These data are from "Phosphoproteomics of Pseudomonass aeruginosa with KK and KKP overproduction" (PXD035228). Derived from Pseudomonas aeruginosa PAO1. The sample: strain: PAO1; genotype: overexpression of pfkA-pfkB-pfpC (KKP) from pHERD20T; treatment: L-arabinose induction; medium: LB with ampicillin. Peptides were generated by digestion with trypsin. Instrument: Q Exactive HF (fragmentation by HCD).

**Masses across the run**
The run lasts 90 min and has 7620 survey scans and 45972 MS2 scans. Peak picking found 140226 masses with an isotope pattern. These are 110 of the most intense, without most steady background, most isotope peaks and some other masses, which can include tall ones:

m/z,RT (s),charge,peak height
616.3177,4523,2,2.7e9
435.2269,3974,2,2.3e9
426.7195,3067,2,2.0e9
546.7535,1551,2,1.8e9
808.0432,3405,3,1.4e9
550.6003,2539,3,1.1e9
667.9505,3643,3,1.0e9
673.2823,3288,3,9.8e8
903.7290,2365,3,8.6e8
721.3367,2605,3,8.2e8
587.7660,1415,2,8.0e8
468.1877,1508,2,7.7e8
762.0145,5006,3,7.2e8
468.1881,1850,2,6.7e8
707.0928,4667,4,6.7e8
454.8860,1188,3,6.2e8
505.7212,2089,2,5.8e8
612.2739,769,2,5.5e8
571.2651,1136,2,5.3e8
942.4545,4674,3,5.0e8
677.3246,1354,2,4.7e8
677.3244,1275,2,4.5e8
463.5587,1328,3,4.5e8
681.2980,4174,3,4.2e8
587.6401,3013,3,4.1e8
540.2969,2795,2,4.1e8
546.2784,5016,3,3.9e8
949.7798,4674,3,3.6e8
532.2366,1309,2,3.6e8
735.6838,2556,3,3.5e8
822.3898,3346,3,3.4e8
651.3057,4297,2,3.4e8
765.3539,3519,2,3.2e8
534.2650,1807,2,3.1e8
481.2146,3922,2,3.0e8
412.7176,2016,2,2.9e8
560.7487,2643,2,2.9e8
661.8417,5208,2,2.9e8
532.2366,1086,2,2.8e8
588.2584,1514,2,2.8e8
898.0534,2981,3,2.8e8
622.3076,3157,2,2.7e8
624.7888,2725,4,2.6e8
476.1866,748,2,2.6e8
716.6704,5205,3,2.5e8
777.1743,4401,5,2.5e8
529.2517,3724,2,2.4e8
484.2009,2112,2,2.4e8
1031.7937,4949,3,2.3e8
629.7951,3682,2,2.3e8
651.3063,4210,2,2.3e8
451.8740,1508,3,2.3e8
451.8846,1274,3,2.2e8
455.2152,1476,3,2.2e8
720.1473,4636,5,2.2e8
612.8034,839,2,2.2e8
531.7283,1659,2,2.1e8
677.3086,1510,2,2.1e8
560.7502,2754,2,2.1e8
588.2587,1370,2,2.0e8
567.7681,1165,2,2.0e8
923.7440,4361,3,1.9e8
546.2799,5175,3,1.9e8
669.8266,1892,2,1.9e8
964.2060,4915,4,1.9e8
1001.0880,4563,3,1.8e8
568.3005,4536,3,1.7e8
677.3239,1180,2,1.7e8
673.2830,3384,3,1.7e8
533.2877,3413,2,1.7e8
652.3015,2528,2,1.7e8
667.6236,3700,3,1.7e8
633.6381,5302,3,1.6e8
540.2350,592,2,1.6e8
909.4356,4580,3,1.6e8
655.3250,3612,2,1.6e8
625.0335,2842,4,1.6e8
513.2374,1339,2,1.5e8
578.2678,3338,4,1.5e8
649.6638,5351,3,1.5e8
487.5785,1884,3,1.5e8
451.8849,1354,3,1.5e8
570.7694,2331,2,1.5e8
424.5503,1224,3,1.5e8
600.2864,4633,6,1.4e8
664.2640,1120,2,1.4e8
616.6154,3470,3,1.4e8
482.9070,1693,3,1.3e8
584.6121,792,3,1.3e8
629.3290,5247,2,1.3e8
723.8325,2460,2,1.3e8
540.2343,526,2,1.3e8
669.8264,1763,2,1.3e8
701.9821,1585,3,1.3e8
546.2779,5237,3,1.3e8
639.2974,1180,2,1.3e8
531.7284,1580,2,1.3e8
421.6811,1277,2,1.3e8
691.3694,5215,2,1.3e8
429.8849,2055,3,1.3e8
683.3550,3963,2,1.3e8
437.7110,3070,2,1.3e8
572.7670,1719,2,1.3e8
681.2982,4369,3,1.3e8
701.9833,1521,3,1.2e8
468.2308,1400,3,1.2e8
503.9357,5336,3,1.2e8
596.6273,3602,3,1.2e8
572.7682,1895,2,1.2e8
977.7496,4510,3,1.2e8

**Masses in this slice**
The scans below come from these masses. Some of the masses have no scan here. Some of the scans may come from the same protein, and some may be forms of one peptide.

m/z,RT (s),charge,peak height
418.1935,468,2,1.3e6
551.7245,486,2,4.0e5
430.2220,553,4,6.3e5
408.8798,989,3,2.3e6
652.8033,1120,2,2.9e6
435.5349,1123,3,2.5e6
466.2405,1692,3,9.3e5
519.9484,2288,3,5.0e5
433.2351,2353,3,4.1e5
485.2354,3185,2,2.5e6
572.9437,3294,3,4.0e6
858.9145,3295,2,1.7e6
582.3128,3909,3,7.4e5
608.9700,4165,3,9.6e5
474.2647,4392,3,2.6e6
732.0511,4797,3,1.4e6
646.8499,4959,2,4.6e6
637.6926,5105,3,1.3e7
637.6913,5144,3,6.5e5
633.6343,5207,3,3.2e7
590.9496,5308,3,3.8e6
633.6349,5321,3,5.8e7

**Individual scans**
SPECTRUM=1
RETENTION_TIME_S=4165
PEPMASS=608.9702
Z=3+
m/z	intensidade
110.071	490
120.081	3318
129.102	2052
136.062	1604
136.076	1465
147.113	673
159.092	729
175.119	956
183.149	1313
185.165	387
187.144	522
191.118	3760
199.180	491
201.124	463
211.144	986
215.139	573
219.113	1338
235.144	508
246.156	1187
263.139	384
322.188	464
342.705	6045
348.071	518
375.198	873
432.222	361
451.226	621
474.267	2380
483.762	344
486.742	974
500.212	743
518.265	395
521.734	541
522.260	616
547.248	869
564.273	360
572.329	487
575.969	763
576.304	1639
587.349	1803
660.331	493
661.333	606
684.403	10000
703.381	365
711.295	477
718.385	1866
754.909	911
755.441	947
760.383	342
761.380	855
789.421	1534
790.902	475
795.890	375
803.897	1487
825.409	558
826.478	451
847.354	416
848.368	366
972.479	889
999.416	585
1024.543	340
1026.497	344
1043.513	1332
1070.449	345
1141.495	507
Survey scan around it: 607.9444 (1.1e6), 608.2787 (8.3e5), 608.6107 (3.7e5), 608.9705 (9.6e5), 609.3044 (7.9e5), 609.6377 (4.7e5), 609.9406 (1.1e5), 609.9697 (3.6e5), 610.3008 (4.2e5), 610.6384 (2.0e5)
Interpreted peaks:
  175.119 y1
  246.156 y2
  375.198 y3
  474.267 y4
  587.349 y5
  684.403 y6
  342.705 y6++
  755.441 y7
  826.478 y8
  803.897 y14++
  219.113 b2
  703.381 b6
  999.416 b8
  500.212 b8++
  1070.449 b9
  1141.495 b10
  1024.543 y10-H3PO4
  754.909 y14-H3PO4++
  451.226 b8-H3PO4++
  972.479 b9-H3PO4
  486.742 b9-H3PO4++
  1043.513 b10-H3PO4
  522.260 b10-H3PO4++
  191.118 a2
  576.304 precursor-H3PO4+++
  183.149 int. PL-CO
  211.144 int. PL
  120.081 imm F
Peptide candidates:
1) AFNEKLT[+79.9663]DAAPLVEAR: 0.99
From: Elongation factor Ts (tsf, O82851)

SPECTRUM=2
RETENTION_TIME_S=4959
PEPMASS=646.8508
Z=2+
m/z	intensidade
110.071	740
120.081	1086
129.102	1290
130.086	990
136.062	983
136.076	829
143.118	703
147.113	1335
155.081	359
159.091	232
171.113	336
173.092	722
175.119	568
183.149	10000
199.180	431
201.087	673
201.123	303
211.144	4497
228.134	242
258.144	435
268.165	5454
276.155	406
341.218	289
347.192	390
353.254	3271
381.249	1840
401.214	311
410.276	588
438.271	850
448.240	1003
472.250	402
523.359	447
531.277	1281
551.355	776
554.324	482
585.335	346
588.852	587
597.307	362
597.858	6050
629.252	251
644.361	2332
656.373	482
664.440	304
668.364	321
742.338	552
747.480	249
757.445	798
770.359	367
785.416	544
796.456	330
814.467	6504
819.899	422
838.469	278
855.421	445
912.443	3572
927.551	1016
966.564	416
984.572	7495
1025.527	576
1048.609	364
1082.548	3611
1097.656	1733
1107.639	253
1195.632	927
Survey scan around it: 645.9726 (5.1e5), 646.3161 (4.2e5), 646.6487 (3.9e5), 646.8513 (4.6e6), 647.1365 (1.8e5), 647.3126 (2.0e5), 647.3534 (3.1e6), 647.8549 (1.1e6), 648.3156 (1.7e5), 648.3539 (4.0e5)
Interpreted peaks:
  147.113 y1
  276.155 y2
  347.192 y3
  448.240 y4
  629.252 y5
  742.338 y6
  855.421 y7
  912.443 y8
  1025.527 y9
  1082.548 y10
  1195.632 y11
  211.144 b2
  268.165 b3
  381.249 b4
  438.271 b5
  551.355 b6
  664.440 b7
  129.102 y1-H2O
  130.086 y1-NH3
  258.144 y2-H2O
  531.277 y5-H3PO4
  644.361 y6-H3PO4
  757.445 y7-H3PO4
  814.467 y8-H3PO4
  927.551 y9-H3PO4
  984.572 y10-H3PO4
  1097.656 y11-H3PO4
  747.480 b8-H3PO4
  1048.609 b11-H3PO4
  183.149 a2
  353.254 a4
  410.276 a5
  523.359 a6
  597.858 precursor-H3PO4++
  143.118 int. LG-CO
  155.081 int. TA-H2O
  171.113 int. LG
  173.092 int. TA
  201.087 int. AE
  228.134 int. GIG
  341.218 int. LGIG
Peptide candidates:
1) PLGIGILT[+79.9663]TAEK: 0.95
From: Selenide, water dikinase (selD, Q9I383)

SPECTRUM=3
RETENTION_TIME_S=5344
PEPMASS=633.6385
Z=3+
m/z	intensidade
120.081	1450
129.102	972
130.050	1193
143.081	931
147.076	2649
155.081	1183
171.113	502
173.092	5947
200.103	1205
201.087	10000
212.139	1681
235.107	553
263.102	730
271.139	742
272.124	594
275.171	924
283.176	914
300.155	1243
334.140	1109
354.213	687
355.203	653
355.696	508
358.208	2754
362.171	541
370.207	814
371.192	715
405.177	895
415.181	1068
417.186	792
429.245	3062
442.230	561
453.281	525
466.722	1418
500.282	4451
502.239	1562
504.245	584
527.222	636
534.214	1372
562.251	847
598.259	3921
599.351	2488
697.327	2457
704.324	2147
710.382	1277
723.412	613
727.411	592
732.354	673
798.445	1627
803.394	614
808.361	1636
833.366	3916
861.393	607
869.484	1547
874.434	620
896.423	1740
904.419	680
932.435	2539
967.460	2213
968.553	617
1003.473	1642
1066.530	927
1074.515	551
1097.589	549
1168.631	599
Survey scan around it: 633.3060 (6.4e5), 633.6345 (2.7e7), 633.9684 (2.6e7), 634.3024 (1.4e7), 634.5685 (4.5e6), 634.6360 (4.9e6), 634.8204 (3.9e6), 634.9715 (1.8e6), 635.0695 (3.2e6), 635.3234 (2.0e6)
Interpreted peaks:
  147.076 y1
  275.171 y2
  527.222 y4
  598.259 y5
  697.327 y6
  896.423 y8
  967.460 y9
  1066.530 y10
  201.087 b2
  300.155 b3
  415.181 b4
  562.251 b5
  704.324 b7
  833.366 b8
  932.435 b9
  1003.473 b10
  1074.515 b11
  130.050 y1-NH3
  358.208 y3-H3PO4
  429.245 y4-H3PO4
  500.282 y5-H3PO4
  599.351 y6-H3PO4
  727.411 y7-H3PO4
  808.361 y7-NH3
  798.445 y8-H3PO4
  869.484 y9-H3PO4
  968.553 y10-H3PO4
  1097.589 y11-H3PO4
  1168.631 y12-H3PO4
  173.092 a2
  143.081 int. AA
  171.113 int. VA
  200.103 int. AQ
  235.107 int. DF-CO
  263.102 int. DF
  271.139 int. AAQ
  272.124 int. AAE
  334.140 int. DFA
  362.171 int. VDF
  370.207 int. VAAQ
  371.192 int. AAEV
  405.177 int. DFAA
  120.081 imm F
Peptide candidates:
1) AEVDFAAEVAAQVAAT[+79.9663]KQ: 0.99
From: Elongation factor Ts (tsf, O82851)

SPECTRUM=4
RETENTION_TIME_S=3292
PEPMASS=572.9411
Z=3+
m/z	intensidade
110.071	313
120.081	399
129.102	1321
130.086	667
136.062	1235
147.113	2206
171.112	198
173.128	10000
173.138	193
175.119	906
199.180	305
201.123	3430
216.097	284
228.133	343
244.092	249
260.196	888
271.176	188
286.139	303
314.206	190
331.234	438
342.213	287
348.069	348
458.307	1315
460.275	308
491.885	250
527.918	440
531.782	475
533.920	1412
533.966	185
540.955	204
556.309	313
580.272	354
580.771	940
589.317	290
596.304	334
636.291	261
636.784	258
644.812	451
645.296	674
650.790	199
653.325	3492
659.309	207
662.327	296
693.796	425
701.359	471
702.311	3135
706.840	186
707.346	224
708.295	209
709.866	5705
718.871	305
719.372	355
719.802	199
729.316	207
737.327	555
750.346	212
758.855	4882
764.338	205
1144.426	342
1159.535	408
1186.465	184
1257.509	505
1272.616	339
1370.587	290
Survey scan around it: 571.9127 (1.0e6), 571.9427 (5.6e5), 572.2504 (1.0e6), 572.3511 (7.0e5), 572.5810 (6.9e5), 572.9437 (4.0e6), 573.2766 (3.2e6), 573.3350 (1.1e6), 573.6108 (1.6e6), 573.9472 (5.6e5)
Interpreted peaks:
  147.113 y1
  260.196 y2
  331.234 y3
  460.275 y4
  589.317 y5
  580.771 y9++
  645.296 y10++
  702.311 y11++
  758.855 y12++
  201.123 b2
  314.206 b3
  693.796 b11++
  729.316 b12++
  129.102 y1-H2O
  130.086 y1-NH3
  531.782 y9-H3PO4++
  596.304 y10-H3PO4++
  636.291 y10-H2O++
  636.784 y10-NH3++
  653.325 y11-H3PO4++
  709.866 y12-H3PO4++
  750.346 y12-NH3++
  644.812 b11-H3PO4++
  173.128 a2
  216.097 int. NE-CO
  228.133 int. IN
  244.092 int. NE
Peptide candidates:
1) SLINEYRAT[+79.9663]EEAIK: 0.99
From: MvaT (mvaT, Q9HW86)

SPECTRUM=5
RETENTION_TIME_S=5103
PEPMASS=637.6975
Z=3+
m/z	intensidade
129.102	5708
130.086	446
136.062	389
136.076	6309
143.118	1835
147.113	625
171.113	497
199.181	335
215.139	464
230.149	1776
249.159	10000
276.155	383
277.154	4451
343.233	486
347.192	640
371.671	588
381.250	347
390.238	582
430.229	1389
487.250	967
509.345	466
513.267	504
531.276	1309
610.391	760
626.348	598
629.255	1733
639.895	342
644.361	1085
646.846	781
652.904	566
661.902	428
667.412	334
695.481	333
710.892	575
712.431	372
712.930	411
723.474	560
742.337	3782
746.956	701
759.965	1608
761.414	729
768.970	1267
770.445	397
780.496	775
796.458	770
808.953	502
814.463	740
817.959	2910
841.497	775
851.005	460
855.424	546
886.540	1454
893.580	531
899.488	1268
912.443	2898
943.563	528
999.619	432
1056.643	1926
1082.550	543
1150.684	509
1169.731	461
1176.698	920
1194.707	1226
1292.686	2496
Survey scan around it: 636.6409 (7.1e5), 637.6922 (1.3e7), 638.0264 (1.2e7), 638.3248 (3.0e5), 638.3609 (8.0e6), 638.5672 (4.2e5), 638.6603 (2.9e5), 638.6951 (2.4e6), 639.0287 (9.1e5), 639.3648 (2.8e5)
Compared with scan 2, this peptide measures about 618.38 Da heavier. Shared peaks include scan 2's y1, y2, y3, y5, y6, y7, y8 and y10. Shifted by that mass: that scan's b3 to 886.540 (b8 here), b4 to 999.619 (b9 here), b5 to 1056.643 (b10 here), b6 to 1169.731 (b11 here).
Interpreted peaks:
  147.113 y1
  276.155 y2
  347.192 y3
  629.255 y5
  742.337 y6
  371.671 y6++
  855.424 y7
  912.443 y8
  513.267 y9++
  1082.550 y10
  1292.686 y12
  646.846 y12++
  710.892 y13++
  761.414 y14++
  817.959 y15++
  899.488 y16++
  277.154 b2
  390.238 b3
  886.540 b8
  999.619 b9
  1056.643 b10
  1169.731 b11
  129.102 y1-H2O
  130.086 y1-NH3
  430.229 y4-H3PO4
  531.276 y5-H3PO4
  644.361 y6-H3PO4
  814.463 y8-H3PO4
  1194.707 y12-H3PO4
  661.902 y13-H3PO4++
  712.431 y14-H3PO4++
  768.970 y15-H3PO4++
  808.953 y15-H2O++
  249.159 a2
  143.118 int. LG-CO
  171.113 int. LG
  215.139 int. LT
  230.149 int. TK
  343.233 int. LTK
  381.250 int. PLGI
  136.076 imm Y
  712.930 y14-H3PO4++ M+1
Peptide candidates:
1) LYLTKPLGIGILTT[+79.9663]AEK: 0.85
2) LYLTKPLGIGILT[+79.9663]TAEK: 0.05
From: Selenide, water dikinase (selD, Q9I383)

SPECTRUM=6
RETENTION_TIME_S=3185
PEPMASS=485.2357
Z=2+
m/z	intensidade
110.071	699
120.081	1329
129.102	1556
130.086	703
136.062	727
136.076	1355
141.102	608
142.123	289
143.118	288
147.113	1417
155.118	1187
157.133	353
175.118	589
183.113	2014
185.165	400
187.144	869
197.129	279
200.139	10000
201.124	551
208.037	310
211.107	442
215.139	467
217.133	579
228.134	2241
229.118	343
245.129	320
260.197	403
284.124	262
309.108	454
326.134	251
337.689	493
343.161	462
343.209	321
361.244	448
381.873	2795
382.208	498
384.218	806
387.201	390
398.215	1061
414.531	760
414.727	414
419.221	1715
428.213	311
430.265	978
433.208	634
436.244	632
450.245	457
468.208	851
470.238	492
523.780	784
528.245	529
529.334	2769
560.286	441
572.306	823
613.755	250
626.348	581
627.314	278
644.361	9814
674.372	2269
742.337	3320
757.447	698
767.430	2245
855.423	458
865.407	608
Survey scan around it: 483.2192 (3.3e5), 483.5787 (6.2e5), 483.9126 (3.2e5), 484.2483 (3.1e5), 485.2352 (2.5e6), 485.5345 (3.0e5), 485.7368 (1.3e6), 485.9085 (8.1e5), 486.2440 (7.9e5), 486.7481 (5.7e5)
Interpreted peaks:
  147.113 y1
  260.197 y2
  361.244 y3
  528.245 y4
  627.314 y5
  742.337 y6
  855.423 y7
  428.213 y7++
  228.134 b2
  343.161 b3
  129.102 y1-H2O
  130.086 y1-NH3
  430.265 y4-H3PO4
  529.334 y5-H3PO4
  644.361 y6-H3PO4
  757.447 y7-H3PO4
  211.107 b2-NH3
  326.134 b3-NH3
  200.139 a2
  436.244 precursor-H3PO4++
  187.144 int. TL-CO
  197.129 int. TL-H2O
  201.124 int. LD-CO
  215.139 int. TL
  229.118 int. LD
Peptide candidates:
1) NLDVS[+79.9663]TLK: 0.95
From: Oligoribonuclease (orn, P57665)

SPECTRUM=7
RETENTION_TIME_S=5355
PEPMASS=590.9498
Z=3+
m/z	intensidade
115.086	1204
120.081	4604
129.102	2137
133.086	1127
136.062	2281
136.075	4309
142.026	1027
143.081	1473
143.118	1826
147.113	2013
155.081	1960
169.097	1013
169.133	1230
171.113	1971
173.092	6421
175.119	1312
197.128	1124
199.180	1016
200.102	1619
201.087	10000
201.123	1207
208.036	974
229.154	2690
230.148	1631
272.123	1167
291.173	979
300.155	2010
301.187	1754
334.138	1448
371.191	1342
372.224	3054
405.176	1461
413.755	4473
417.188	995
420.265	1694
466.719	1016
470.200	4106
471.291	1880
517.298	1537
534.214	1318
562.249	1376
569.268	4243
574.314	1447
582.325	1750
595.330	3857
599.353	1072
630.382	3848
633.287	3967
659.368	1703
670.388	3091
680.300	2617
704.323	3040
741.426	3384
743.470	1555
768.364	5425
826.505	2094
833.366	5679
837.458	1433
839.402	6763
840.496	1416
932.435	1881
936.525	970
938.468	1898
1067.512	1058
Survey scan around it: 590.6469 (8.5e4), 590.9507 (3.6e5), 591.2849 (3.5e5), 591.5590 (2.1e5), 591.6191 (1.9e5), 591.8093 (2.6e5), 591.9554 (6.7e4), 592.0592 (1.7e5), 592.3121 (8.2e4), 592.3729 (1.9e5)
Relative to scan 3, the neutral mass is about 128.07 Da lighter. Shared peaks include scan 3's b2, b3, b5, b7, b8 and b9. Shifted by that mass: that scan's y5 to 470.200 (y4 here), y6 to 569.268 (y5 here), y8 to 768.364 (y7 here), y9 to 839.402 (y8 here), y10 to 938.468 (y9 here).
Interpreted peaks:
  147.113 y1
  470.200 y4
  569.268 y5
  768.364 y7
  839.402 y8
  938.468 y9
  1067.512 y10
  201.087 b2
  300.155 b3
  562.249 b5
  633.287 b6
  704.323 b7
  833.366 b8
  932.435 b9
  129.102 y1-H2O
  230.148 y2-H3PO4
  301.187 y3-H3PO4
  372.224 y4-H3PO4
  471.291 y5-H3PO4
  599.353 y6-H3PO4
  680.300 y6-NH3
  670.388 y7-H3PO4
  741.426 y8-H3PO4
  840.496 y9-H3PO4
  173.092 a2
  115.086 int. AA-CO
  143.081 int. AA
  143.118 int. VA-CO
  171.113 int. VA
  200.102 int. AQ
  272.123 int. AAE
  334.138 int. DFA
  371.191 int. AAEV
  405.176 int. DFAA
  120.081 imm F
Peptide candidates:
1) AEVDFAAEVAAQVAAT[+79.9663]K: 0.99
From: Elongation factor Ts (tsf, O82851)

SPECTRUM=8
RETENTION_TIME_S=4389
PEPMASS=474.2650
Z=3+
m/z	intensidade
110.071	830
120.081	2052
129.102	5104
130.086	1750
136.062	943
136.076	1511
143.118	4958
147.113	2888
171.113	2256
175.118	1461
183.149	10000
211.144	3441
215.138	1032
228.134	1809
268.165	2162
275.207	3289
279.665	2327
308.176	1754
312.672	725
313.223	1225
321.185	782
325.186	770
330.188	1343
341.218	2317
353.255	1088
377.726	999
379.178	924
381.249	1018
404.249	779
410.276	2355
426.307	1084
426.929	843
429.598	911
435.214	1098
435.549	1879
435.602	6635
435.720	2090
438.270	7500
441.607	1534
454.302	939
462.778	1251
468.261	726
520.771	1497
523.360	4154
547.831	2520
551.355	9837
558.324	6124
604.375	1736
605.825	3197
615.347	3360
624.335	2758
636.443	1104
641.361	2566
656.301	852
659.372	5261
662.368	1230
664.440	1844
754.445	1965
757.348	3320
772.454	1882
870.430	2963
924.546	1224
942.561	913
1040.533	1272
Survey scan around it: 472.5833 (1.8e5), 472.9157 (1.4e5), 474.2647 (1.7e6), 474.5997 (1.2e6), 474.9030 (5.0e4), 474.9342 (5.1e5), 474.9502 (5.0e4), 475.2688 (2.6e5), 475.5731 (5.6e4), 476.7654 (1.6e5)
Against scan 2, this peptide measures about 128.09 Da heavier. Shared peaks include scan 2's b2, b3, b4, b5, b6, b7 and y1. Shifted by that mass: scan 2's y2 to 404.249 (y3 here), y5 to 757.348 (y6 here), y6 to 870.430 (y7 here), y8 to 1040.533 (y9 here).
Interpreted peaks:
  147.113 y1
  275.207 y2
  404.249 y3
  656.301 y5
  757.348 y6
  379.178 y6++
  870.430 y7
  435.720 y7++
  1040.533 y9
  520.771 y9++
  605.825 y11++
  662.368 y12++
  211.144 b2
  268.165 b3
  381.249 b4
  438.270 b5
  551.355 b6
  664.440 b7
  129.102 y1-H2O
  130.086 y1-NH3
  558.324 y5-H3PO4
  279.665 y5-H3PO4++
  659.372 y6-H3PO4
  330.188 y6-H3PO4++
  772.454 y7-H3PO4
  942.561 y9-H3PO4
  183.149 a2
  353.255 a4
  410.276 a5
  523.360 a6
  636.443 a7
  441.607 precursor-H3PO4+++
  468.261 precursor-H2O+++
  143.118 int. LG-CO
  171.113 int. LG
  215.138 int. LT
  228.134 int. GIG
  341.218 int. LGIG
Peptide candidates:
1) PLGIGILTT[+79.9663]AEKK: 0.99
From: Selenide, water dikinase (selD, Q9I383)

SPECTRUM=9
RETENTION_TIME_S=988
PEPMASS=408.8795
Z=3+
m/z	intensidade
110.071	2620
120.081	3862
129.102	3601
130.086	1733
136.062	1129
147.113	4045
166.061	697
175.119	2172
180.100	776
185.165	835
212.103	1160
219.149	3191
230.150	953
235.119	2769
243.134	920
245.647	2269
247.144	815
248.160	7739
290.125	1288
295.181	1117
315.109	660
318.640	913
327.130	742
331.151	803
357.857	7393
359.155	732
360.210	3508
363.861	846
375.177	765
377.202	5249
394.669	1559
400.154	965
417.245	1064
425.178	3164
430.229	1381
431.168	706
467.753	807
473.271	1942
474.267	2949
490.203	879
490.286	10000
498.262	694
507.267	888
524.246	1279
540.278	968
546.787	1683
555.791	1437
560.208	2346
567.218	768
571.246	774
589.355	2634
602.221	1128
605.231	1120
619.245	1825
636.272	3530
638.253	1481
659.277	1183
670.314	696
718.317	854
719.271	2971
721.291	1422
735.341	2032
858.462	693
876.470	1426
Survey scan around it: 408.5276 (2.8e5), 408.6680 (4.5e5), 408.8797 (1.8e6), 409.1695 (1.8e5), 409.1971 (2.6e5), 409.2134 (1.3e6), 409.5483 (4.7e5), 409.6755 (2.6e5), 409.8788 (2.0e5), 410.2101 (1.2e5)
Interpreted peaks:
  147.113 y1
  248.160 y2
  377.202 y3
  490.286 y4
  245.647 y4++
  589.355 y5
  295.181 y5++
  876.470 y8
  507.267 y9++
  555.791 y10++
  212.103 b2
  636.272 b6
  318.640 b6++
  735.341 b7
  129.102 y1-H2O
  130.086 y1-NH3
  230.150 y2-H2O
  180.100 y3-H2O++
  858.462 y8-H2O
  498.262 y9-H2O++
  546.787 y10-H2O++
  331.151 b3-H2O
  490.203 b5-NH3
  619.245 b6-NH3
  718.317 b7-NH3
  235.119 int. PH
  243.134 int. IE
  425.178 int. HTGE
  110.071 imm H
Peptide candidates:
1) NPHTGEVIETK: 0.99
From: MvaT (mvaT, Q9HW86)

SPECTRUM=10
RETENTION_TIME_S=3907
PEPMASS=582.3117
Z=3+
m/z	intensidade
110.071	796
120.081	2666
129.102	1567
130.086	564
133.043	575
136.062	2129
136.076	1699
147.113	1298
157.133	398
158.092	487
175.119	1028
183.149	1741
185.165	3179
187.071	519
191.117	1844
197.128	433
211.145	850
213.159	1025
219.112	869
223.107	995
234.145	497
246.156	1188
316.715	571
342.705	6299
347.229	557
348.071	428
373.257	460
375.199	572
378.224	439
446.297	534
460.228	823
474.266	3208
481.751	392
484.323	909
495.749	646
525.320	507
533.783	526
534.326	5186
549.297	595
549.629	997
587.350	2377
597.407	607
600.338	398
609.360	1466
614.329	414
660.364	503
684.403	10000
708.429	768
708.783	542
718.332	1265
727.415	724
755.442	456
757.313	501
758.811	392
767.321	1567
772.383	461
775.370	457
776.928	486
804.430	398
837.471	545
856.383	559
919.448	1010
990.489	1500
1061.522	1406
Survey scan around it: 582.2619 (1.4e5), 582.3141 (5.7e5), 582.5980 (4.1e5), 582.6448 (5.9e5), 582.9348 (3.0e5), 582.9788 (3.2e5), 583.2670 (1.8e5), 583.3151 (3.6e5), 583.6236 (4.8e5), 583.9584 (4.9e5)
Against scan 1, this peptide measures about 79.98 Da lighter. Recurring here: that scan's y1, y2, y3, y4, y5, y6, y6++ and y7. Moved by the same mass, divided by the ion's charge: scan 1's b8 to 919.448, b8++ to 460.228, b9 to 990.489, b10 to 1061.522.
Interpreted peaks:
  175.119 y1
  246.156 y2
  375.199 y3
  474.266 y4
  587.350 y5
  684.403 y6
  342.705 y6++
  755.442 y7
  378.224 y7++
  219.112 b2
  804.430 b7
  919.448 b8
  460.228 b8++
  990.489 b9
  495.749 b9++
  1061.522 b10
  158.092 y1-NH3
  191.117 a2
  183.149 int. PL-CO
  185.165 int. LV-CO
  187.071 int. DA
  211.145 int. PL
  213.159 int. LV
  120.081 imm F
Peptide candidates:
1) AFNEKLTDAAPLVEAR: 0.99
From: Elongation factor Ts (tsf, O82851)

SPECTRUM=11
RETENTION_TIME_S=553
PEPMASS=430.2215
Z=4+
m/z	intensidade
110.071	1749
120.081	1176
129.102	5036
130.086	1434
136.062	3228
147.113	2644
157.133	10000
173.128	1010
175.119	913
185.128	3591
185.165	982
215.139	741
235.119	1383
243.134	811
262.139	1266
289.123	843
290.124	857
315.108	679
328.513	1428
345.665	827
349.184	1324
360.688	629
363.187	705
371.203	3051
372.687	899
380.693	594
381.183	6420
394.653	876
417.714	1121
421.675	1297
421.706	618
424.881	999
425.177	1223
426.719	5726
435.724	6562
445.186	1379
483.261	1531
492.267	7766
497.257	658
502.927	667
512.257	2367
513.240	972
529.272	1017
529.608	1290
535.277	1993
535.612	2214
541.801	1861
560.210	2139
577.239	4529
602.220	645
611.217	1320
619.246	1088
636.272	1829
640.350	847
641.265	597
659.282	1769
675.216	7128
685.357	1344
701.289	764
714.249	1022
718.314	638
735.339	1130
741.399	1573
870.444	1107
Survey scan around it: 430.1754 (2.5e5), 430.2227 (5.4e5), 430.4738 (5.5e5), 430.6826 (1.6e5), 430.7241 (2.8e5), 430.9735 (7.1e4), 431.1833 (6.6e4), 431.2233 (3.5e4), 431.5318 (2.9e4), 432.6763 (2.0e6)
Against scan 9, this peptide measures about 493.24 Da heavier. The peaks in common include that scan's b6, b7 and y1. Shifted by that mass, divided by the ion's charge: scan 9's y2 to 741.399 (y7 here), y3 to 870.444 (y8 here), y4++ to 492.267 (y9++ here), y5++ to 541.801 (y10++ here).
Interpreted peaks:
  147.113 y1
  512.257 y5
  640.350 y6
  741.399 y7
  371.203 y7++
  870.444 y8
  435.724 y8++
  492.267 y9++
  328.513 y9+++
  541.801 y10++
  685.357 y13++
  502.927 y14+++
  535.277 y15+++
  636.272 b6
  735.339 b7
  129.102 y1-H2O
  130.086 y1-NH3
  381.183 y3-NH3
  426.719 y8-H2O++
  483.261 y9-H2O++
  619.246 b6-NH3
  718.314 b7-NH3
  215.139 int. IE-CO
  235.119 int. PH
  243.134 int. IE
  425.177 int. HTGE
  110.071 imm H
  535.612 y15+++ M+1
Peptide candidates:
1) NPHTGEVIETKGGNHK: 0.99
From: MvaT (mvaT, Q9HW86)

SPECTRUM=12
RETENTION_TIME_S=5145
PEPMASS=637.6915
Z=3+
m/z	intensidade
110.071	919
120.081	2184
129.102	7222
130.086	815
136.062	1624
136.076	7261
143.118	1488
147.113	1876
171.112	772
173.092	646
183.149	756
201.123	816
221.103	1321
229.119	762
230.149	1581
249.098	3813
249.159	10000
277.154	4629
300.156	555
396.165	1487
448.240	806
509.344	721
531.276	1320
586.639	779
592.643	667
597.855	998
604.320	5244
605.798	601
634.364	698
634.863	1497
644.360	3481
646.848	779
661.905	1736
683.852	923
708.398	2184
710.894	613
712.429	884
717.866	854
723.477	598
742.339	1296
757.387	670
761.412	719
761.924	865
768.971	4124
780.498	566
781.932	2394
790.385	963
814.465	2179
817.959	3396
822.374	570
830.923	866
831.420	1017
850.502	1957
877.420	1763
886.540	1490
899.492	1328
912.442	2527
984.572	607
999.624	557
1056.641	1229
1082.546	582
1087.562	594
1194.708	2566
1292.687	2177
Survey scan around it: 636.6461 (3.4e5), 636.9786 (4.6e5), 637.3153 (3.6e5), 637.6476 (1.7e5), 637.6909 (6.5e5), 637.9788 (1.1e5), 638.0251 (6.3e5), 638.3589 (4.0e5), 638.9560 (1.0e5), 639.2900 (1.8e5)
Same precursor as scan 5. A modification may sit on another residue here, which would move the fragments between the two sites. Shared peaks include scan 5's y8, y10, y12, y12++, y13++, y14++, y15++ and y16++.
Interpreted peaks:
  147.113 y1
  448.240 y4
  742.339 y6
  912.442 y8
  1082.546 y10
  1292.687 y12
  646.848 y12++
  710.894 y13++
  761.412 y14++
  817.959 y15++
  899.492 y16++
  277.154 b2
  886.540 b8
  999.624 b9
  1056.641 b10
  129.102 y1-H2O
  130.086 y1-NH3
  531.276 y5-H3PO4
  644.360 y6-H3PO4
  814.465 y8-H3PO4
  984.572 y10-H3PO4
  1194.708 y12-H3PO4
  597.855 y12-H3PO4++
  661.905 y13-H3PO4++
  712.429 y14-H3PO4++
  768.971 y15-H3PO4++
  850.502 y16-H3PO4++
  249.159 a2
  143.118 int. LG-CO
  171.112 int. LG
  173.092 int. TA
  230.149 int. TK
  136.076 imm Y
Peptide candidates:
1) LYLTKPLGIGILT[+79.9663]TAEK: 0.90
2) LYLTKPLGIGILTT[+79.9663]AEK: 0.10
From: Selenide, water dikinase (selD, Q9I383)

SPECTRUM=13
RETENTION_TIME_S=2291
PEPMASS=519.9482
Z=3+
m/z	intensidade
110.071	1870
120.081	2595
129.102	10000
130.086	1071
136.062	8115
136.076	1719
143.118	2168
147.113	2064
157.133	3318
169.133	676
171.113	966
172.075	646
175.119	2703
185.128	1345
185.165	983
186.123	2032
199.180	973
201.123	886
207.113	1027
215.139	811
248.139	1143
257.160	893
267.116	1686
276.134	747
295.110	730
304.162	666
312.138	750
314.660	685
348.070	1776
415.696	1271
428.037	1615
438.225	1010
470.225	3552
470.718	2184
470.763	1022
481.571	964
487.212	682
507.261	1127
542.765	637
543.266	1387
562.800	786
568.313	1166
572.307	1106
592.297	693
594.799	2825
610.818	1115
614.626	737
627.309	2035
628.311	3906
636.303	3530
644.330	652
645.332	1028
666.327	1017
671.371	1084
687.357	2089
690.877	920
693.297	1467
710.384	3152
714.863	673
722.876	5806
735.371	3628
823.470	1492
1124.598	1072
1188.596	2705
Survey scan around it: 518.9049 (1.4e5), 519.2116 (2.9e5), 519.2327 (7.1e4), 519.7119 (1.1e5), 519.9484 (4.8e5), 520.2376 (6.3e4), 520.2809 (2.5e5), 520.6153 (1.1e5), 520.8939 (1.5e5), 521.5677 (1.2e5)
Interpreted peaks:
  147.113 y1
  507.261 y4
  636.303 y5
  735.371 y6
  1188.596 y10
  594.799 y10++
  687.357 y12++
  722.876 y13++
  185.128 b2
  710.384 b7
  823.470 b8
  129.102 y1-H2O
  130.086 y1-NH3
  572.307 y5-CH4SO
  671.371 y6-CH4SO
  1124.598 y10-CH4SO
  562.800 y10-CH4SO++
  690.877 y13-CH4SO++
  157.133 a2
  257.160 int. AGK
Peptide candidates:
1) IAGKPENIVENM[+15.9949]VK: 0.99
From: Elongation factor Ts (tsf, O82851)

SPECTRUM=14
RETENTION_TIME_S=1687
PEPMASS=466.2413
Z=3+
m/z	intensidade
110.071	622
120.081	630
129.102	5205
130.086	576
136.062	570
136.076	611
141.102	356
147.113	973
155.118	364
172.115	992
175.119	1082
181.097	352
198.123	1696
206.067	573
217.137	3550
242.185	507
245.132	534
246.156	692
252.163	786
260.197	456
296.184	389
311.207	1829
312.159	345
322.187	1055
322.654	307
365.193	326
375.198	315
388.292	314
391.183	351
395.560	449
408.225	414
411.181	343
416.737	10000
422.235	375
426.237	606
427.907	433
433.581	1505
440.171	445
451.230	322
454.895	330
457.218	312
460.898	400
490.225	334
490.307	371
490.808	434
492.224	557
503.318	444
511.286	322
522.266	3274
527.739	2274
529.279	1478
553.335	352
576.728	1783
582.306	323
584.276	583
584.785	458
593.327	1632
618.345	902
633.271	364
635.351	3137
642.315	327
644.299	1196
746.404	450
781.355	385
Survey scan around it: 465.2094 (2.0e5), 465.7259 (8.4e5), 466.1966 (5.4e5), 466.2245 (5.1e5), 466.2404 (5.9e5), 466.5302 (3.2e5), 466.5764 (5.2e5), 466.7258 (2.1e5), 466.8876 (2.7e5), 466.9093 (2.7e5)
Interpreted peaks:
  147.113 y1
  260.197 y2
  388.292 y3
  503.318 y4
  252.163 y4++
  618.345 y5
  746.404 y6
  642.315 y10++
  242.185 b2
  522.266 b4
  129.102 y1-H2O
  130.086 y1-NH3
  365.193 y6-NH3++
  529.279 y9-H3PO4++
  593.327 y10-H3PO4++
  311.207 b3-H3PO4
  553.335 b5-H3PO4
  433.581 precursor-H3PO4+++
Peptide candidates:
1) LKS[+79.9663]LEQDDKLK: 0.99
From: MvaT (mvaT, Q9HW86)

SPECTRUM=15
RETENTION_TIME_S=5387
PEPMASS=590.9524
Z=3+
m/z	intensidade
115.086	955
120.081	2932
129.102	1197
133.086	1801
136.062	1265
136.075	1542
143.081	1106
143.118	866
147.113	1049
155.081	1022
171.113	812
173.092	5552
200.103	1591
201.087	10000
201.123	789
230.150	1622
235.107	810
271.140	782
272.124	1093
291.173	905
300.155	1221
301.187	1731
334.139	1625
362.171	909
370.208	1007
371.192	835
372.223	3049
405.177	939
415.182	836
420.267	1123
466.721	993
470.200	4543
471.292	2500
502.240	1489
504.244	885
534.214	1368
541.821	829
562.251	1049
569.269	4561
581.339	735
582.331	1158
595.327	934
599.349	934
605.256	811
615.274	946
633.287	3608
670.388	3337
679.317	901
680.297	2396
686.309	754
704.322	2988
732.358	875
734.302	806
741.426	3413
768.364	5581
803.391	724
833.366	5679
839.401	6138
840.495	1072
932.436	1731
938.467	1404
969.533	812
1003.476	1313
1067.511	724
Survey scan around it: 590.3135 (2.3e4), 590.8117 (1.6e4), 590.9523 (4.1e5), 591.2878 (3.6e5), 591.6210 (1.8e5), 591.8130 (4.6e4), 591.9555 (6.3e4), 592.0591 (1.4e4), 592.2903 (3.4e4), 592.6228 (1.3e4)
Same precursor as scan 7. The peaks in common include that scan's b9, y1, y4, y5, y7, y8, y9 and y10.
Interpreted peaks:
  147.113 y1
  470.200 y4
  569.269 y5
  768.364 y7
  839.401 y8
  938.467 y9
  1067.511 y10
  201.087 b2
  300.155 b3
  415.182 b4
  562.251 b5
  633.287 b6
  704.322 b7
  833.366 b8
  932.436 b9
  1003.476 b10
  129.102 y1-H2O
  230.150 y2-H3PO4
  301.187 y3-H3PO4
  372.223 y4-H3PO4
  471.292 y5-H3PO4
  599.349 y6-H3PO4
  679.317 y6-H2O
  680.297 y6-NH3
  670.388 y7-H3PO4
  741.426 y8-H3PO4
  840.495 y9-H3PO4
  969.533 y10-H3PO4
  615.274 b6-H2O
  686.309 b7-H2O
  173.092 a2
  115.086 int. AA-CO
  143.081 int. AA
  143.118 int. VA-CO
  171.113 int. VA
  200.103 int. AQ
  271.140 int. AAQ
  272.124 int. AAE
  334.139 int. DFA
  362.171 int. VDF
  370.208 int. VAAQ
  371.192 int. AAEV
  405.177 int. DFAA
  120.081 imm F
Peptide candidates:
1) AEVDFAAEVAAQVAAT[+79.9663]K: 0.99
From: Elongation factor Ts (tsf, O82851)

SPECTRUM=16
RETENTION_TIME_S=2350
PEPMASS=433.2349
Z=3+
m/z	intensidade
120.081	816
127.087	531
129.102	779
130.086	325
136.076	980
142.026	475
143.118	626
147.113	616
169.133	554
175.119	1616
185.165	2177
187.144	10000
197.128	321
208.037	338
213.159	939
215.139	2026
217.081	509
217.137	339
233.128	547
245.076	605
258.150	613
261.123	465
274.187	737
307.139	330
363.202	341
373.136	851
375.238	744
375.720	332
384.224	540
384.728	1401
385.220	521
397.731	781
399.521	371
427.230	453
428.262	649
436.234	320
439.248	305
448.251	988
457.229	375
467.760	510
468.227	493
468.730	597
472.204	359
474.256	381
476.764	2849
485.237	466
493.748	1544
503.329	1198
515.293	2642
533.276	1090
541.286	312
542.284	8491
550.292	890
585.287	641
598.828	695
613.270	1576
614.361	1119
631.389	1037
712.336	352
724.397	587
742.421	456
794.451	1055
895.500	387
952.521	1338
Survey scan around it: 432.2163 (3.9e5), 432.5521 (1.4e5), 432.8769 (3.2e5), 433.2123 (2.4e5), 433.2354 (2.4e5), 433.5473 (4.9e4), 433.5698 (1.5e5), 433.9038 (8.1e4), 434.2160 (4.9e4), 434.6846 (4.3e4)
Interpreted peaks:
  175.119 y1
  375.238 y3
  503.329 y4
  631.389 y5
  794.451 y6
  397.731 y6++
  895.500 y7
  448.251 y7++
  952.521 y8
  476.764 y8++
  542.284 y9++
  598.828 y10++
  215.139 b2
  614.361 y5-NH3
  439.248 y7-H2O++
  467.760 y8-H2O++
  533.276 y9-H2O++
  197.128 b2-H2O
  187.144 a2
  427.230 precursor-H2O+++
  136.076 imm Y
Peptide candidates:
1) TLMGTYQKSLR: 0.99
From: MvaT (mvaT, Q9HW86)

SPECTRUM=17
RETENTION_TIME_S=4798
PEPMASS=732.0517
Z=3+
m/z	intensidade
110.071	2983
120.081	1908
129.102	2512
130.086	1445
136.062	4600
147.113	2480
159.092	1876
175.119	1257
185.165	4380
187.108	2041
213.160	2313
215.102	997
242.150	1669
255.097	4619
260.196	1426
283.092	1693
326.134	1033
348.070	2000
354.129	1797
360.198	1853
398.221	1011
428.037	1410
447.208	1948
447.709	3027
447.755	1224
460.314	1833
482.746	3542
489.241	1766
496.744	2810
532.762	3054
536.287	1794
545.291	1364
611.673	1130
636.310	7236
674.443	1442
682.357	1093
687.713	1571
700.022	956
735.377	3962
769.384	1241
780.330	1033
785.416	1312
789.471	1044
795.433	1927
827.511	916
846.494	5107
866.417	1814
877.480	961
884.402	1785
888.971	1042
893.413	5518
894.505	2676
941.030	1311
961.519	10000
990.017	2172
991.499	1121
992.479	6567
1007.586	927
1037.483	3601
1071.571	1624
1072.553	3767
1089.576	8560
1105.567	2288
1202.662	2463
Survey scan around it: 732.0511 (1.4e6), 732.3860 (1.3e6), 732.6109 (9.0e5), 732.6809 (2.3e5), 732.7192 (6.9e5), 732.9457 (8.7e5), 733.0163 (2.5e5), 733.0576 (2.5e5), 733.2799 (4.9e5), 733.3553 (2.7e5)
Interpreted peaks:
  147.113 y1
  260.196 y2
  460.314 y4
  674.443 y6
  789.471 y7
  846.494 y8
  961.519 y9
  1089.576 y10
  545.291 y10++
  1202.662 y11
  991.499 y18++
  213.160 b2
  893.413 b8
  447.208 b8++
  992.479 b9
  496.744 b9++
  1105.567 b10
  129.102 y1-H2O
  130.086 y1-NH3
  1071.571 y10-H2O
  1072.553 y10-NH3
  536.287 y10-H2O++
  795.433 b8-H3PO4
  398.221 b8-H3PO4++
  894.505 b9-H3PO4
  447.755 b9-H3PO4++
  1007.586 b10-H3PO4
  185.165 a2
  242.150 int. LQ
Peptide candidates:
1) VIKDS[+79.9663]VGNVLQDGDTITVIK: 0.99
From: Protein YjdM (PA0128, Q9I704)

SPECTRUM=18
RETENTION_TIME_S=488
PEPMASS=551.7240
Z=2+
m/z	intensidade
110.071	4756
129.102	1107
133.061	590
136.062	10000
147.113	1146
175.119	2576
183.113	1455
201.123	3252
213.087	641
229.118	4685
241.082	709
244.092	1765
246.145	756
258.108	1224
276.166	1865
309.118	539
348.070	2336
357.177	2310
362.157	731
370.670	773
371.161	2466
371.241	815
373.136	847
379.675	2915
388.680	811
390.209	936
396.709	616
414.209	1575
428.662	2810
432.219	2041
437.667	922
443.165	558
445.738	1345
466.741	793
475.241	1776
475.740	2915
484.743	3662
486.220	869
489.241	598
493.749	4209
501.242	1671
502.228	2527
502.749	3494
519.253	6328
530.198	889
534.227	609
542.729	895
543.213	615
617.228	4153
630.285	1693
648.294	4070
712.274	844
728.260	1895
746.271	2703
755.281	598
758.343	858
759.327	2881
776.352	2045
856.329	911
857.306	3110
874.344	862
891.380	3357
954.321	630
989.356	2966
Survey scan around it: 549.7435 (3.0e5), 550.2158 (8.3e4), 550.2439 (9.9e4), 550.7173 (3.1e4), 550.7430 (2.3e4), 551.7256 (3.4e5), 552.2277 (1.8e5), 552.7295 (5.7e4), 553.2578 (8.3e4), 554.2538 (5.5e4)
Interpreted peaks:
  175.119 y1
  276.166 y2
  443.165 y3
  530.198 y4
  617.228 y5
  309.118 y5++
  746.271 y6
  437.667 y7++
  989.356 y8
  229.118 b2
  357.177 b3
  486.220 b4
  432.219 y4-H3PO4
  519.253 y5-H3PO4
  648.294 y6-H3PO4
  728.260 y6-H2O
  776.352 y7-H3PO4
  857.306 y7-NH3
  388.680 y7-H3PO4++
  428.662 y7-H2O++
  891.380 y8-H3PO4
  201.123 a2
  543.213 precursor-NH3++
  244.092 int. DQ
  258.108 int. QE
  373.136 int. DQE
Peptide candidates:
1) LDQESSS[+79.9663]TR: 0.85
2) LDQESSST[+79.9663]R: 0.10
3) LDQESS[+79.9663]STR: 0.05
From: Cell division protein ZapA (zapA, Q9HTW3)

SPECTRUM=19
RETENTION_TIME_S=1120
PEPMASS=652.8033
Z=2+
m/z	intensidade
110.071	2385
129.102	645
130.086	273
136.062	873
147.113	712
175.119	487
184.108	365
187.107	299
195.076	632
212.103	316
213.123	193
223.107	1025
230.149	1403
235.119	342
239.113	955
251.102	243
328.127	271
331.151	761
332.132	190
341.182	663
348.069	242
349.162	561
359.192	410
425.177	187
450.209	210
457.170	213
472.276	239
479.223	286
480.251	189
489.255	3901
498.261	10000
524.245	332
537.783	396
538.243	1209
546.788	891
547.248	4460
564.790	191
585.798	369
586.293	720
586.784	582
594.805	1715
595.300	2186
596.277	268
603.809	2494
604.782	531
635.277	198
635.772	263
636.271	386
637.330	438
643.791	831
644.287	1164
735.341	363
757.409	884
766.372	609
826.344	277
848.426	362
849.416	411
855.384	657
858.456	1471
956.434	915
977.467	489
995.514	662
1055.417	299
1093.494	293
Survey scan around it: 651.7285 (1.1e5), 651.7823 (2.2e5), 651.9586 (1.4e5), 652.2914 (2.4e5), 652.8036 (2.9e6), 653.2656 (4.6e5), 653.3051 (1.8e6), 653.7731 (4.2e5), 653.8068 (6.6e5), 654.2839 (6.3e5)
Relative to scan 9, this peptide measures about 79.98 Da heavier. The peaks in common include scan 9's b2, b6, b7 and y1. Moved by the same mass, divided by the ion's charge: scan 9's y2 to 328.127, y3 to 457.170, y8 to 956.434, y9++ to 547.248.
Interpreted peaks:
  147.113 y1
  328.127 y2
  457.170 y3
  855.384 y7
  956.434 y8
  1093.494 y9
  547.248 y9++
  212.103 b2
  349.162 b3
  450.209 b4
  636.271 b6
  735.341 b7
  848.426 b8
  977.467 b9
  129.102 y1-H2O
  130.086 y1-NH3
  230.149 y2-H3PO4
  359.192 y3-H3PO4
  472.276 y4-H3PO4
  757.409 y7-H3PO4
  858.456 y8-H3PO4
  995.514 y9-H3PO4
  498.261 y9-H3PO4++
  538.243 y9-H2O++
  546.788 y10-H3PO4++
  195.076 b2-NH3
  331.151 b3-H2O
  332.132 b3-NH3
  184.108 a2
  603.809 precursor-H3PO4++
  643.791 precursor-H2O++
  644.287 precursor-NH3++
  235.119 int. PH
  239.113 int. HT
  425.177 int. HTGE
  110.071 imm H
Peptide candidates:
1) NPHTGEVIET[+79.9663]K: 0.99
From: MvaT (mvaT, Q9HW86)

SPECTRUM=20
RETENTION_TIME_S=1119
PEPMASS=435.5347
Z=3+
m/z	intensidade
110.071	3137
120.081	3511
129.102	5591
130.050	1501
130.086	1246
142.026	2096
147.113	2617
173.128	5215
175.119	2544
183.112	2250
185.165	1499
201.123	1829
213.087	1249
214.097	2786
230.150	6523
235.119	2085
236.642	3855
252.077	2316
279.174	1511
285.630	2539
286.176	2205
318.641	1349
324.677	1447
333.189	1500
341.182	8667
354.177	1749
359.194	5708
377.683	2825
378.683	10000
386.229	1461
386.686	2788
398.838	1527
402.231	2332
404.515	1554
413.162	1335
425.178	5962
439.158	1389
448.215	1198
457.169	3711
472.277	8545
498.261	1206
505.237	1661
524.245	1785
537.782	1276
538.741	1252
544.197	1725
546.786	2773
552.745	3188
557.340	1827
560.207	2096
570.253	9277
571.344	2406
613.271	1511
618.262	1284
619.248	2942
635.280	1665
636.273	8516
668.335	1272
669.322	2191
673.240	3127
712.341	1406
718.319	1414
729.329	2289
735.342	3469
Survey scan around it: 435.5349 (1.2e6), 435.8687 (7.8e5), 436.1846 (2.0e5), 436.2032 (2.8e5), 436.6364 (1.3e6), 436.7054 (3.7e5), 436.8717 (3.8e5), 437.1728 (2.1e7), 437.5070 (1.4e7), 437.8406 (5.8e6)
The same neutral mass as scan 19, at another charge and at about the same time. Shared peaks include that scan's b6, b7, y1 and y3.
Interpreted peaks:
  147.113 y1
  457.169 y3
  570.253 y4
  285.630 y4++
  669.322 y5
  636.273 b6
  318.641 b6++
  735.342 b7
  129.102 y1-H2O
  130.086 y1-NH3
  230.150 y2-H3PO4
  359.194 y3-H3PO4
  439.158 y3-H2O
  472.277 y4-H3PO4
  236.642 y4-H3PO4++
  571.344 y5-H3PO4
  286.176 y5-H3PO4++
  498.261 y9-H3PO4++
  538.741 y9-NH3++
  546.786 y10-H3PO4++
  618.262 b6-H2O
  619.248 b6-NH3
  718.319 b7-NH3
  235.119 int. PH
  425.178 int. HTGE
  110.071 imm H
Peptide candidates:
1) NPHTGEVIET[+79.9663]K: 0.99
From: MvaT (mvaT, Q9HW86)

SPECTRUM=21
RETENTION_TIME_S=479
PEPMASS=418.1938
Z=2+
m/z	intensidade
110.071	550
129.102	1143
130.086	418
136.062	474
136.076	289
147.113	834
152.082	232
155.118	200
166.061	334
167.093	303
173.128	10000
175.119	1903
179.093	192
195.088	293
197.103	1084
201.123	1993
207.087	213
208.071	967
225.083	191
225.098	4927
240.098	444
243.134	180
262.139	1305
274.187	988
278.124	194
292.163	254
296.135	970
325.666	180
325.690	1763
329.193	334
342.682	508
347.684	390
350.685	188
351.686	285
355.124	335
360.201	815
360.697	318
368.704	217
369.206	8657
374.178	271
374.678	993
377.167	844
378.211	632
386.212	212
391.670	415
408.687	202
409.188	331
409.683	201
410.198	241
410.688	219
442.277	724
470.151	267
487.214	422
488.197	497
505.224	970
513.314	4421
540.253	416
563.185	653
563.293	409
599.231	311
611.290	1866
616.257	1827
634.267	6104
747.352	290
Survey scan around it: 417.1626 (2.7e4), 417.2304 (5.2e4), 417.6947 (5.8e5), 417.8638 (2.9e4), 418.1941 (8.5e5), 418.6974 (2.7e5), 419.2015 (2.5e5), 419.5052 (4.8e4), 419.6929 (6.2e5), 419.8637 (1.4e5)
Interpreted peaks:
  147.113 y1
  262.139 y2
  377.167 y3
  505.224 y4
  634.267 y5
  747.352 y6
  374.178 y6++
  201.123 b2
  129.102 y1-H2O
  130.086 y1-NH3
  487.214 y4-H2O
  488.197 y4-NH3
  616.257 y5-H2O
  173.128 a2
  408.687 precursor-H2O++
  374.678 y6++ M+1
  409.188 precursor-H2O++ M+1
Peptide candidates:
1) SLEQDDK selected as M+1: 0.99
From: MvaT (mvaT, Q9HW86)

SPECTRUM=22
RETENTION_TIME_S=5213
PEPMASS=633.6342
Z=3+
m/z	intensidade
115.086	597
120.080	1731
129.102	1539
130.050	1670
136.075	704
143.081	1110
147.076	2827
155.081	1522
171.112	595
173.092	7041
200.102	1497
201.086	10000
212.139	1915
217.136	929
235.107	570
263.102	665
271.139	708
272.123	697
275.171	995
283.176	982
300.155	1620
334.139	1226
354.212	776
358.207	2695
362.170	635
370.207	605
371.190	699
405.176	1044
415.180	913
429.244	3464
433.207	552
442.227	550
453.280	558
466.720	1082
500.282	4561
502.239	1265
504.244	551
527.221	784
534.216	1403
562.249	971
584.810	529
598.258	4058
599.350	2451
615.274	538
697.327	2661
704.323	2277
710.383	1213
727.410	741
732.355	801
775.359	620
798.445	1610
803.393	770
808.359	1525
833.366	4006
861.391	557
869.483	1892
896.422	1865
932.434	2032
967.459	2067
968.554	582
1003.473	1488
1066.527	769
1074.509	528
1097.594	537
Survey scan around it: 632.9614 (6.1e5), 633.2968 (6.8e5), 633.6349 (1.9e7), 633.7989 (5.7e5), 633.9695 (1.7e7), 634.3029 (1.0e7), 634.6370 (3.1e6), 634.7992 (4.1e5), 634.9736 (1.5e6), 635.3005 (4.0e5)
Same precursor as scan 3, but 2 min earlier. The peaks in common include scan 3's y1, y2, y4, y5, y6, y8, y9 and y10.
Interpreted peaks:
  147.076 y1
  275.171 y2
  527.221 y4
  598.258 y5
  697.327 y6
  896.422 y8
  967.459 y9
  1066.527 y10
  201.086 b2
  300.155 b3
  415.180 b4
  562.249 b5
  704.323 b7
  833.366 b8
  932.434 b9
  1003.473 b10
  1074.509 b11
  130.050 y1-NH3
  358.207 y3-H3PO4
  429.244 y4-H3PO4
  500.282 y5-H3PO4
  599.350 y6-H3PO4
  727.410 y7-H3PO4
  808.359 y7-NH3
  798.445 y8-H3PO4
  869.483 y9-H3PO4
  968.554 y10-H3PO4
  1097.594 y11-H3PO4
  615.274 b6-H2O
  173.092 a2
  115.086 int. AA-CO
  143.081 int. AA
  171.112 int. VA
  200.102 int. AQ
  235.107 int. DF-CO
  263.102 int. DF
  271.139 int. AAQ
  272.123 int. AAE
  334.139 int. DFA
  362.170 int. VDF
  370.207 int. VAAQ
  371.190 int. AAEV
  405.176 int. DFAA
  433.207 int. VDFA
  120.080 imm F
Peptide candidates:
1) AEVDFAAEVAAQVAAT[+79.9663]KQ: 0.99
From: Elongation factor Ts (tsf, O82851)

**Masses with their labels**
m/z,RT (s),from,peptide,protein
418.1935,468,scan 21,SLEQDDK selected as M+1,mvaT
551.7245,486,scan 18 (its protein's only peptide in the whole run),LDQESSS[+79.9663]TR (site uncertain),zapA (rests on one peptide)
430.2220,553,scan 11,NPHTGEVIETKGGNHK,mvaT
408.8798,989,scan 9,NPHTGEVIETK,mvaT
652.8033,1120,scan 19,NPHTGEVIET[+79.9663]K,mvaT
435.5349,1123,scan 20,NPHTGEVIET[+79.9663]K,mvaT
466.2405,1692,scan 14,LKS[+79.9663]LEQDDKLK,mvaT
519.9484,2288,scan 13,IAGKPENIVENM[+15.9949]VK,tsf
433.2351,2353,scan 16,TLMGTYQKSLR,mvaT
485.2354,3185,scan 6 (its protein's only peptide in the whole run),NLDVS[+79.9663]TLK,orn (rests on one peptide)
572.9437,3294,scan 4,SLINEYRAT[+79.9663]EEAIK,mvaT
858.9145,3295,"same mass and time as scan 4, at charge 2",SLINEYRAT[+79.9663]EEAIK,mvaT
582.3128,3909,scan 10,AFNEKLTDAAPLVEAR,tsf
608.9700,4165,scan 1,AFNEKLT[+79.9663]DAAPLVEAR,tsf
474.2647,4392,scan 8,PLGIGILTT[+79.9663]AEKK,selD
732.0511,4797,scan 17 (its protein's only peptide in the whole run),VIKDS[+79.9663]VGNVLQDGDTITVIK,Protein YjdM (Q9I704) (rests on one peptide)
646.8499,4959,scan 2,PLGIGILT[+79.9663]TAEK,selD
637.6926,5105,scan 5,LYLTKPLGIGILTT[+79.9663]AEK (site uncertain),selD
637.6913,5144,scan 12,LYLTKPLGIGILT[+79.9663]TAEK (site uncertain),selD
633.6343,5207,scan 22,AEVDFAAEVAAQVAAT[+79.9663]KQ,tsf
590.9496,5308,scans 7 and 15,AEVDFAAEVAAQVAAT[+79.9663]K,tsf
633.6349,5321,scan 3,AEVDFAAEVAAQVAAT[+79.9663]KQ,tsf

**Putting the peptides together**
- Scans 1, 3, 7, 10, 13, 15 and 22: 4 peptides of Elongation factor Ts (tsf, O82851). These scans cover residues 102-117, 208-221 and 272-289 of its 289 residues.
- Scans 2, 5, 8 and 12: 3 peptides of Selenide, water dikinase (selD, Q9I383). These scans cover residues 173-190 of its 344 residues.
- Scans 4, 9, 11, 14, 16, 19, 20 and 21: 6 peptides of MvaT (mvaT, Q9HW86). These scans cover residues 2-15, 21-31, 42-52 and 87-102 of its 124 residues.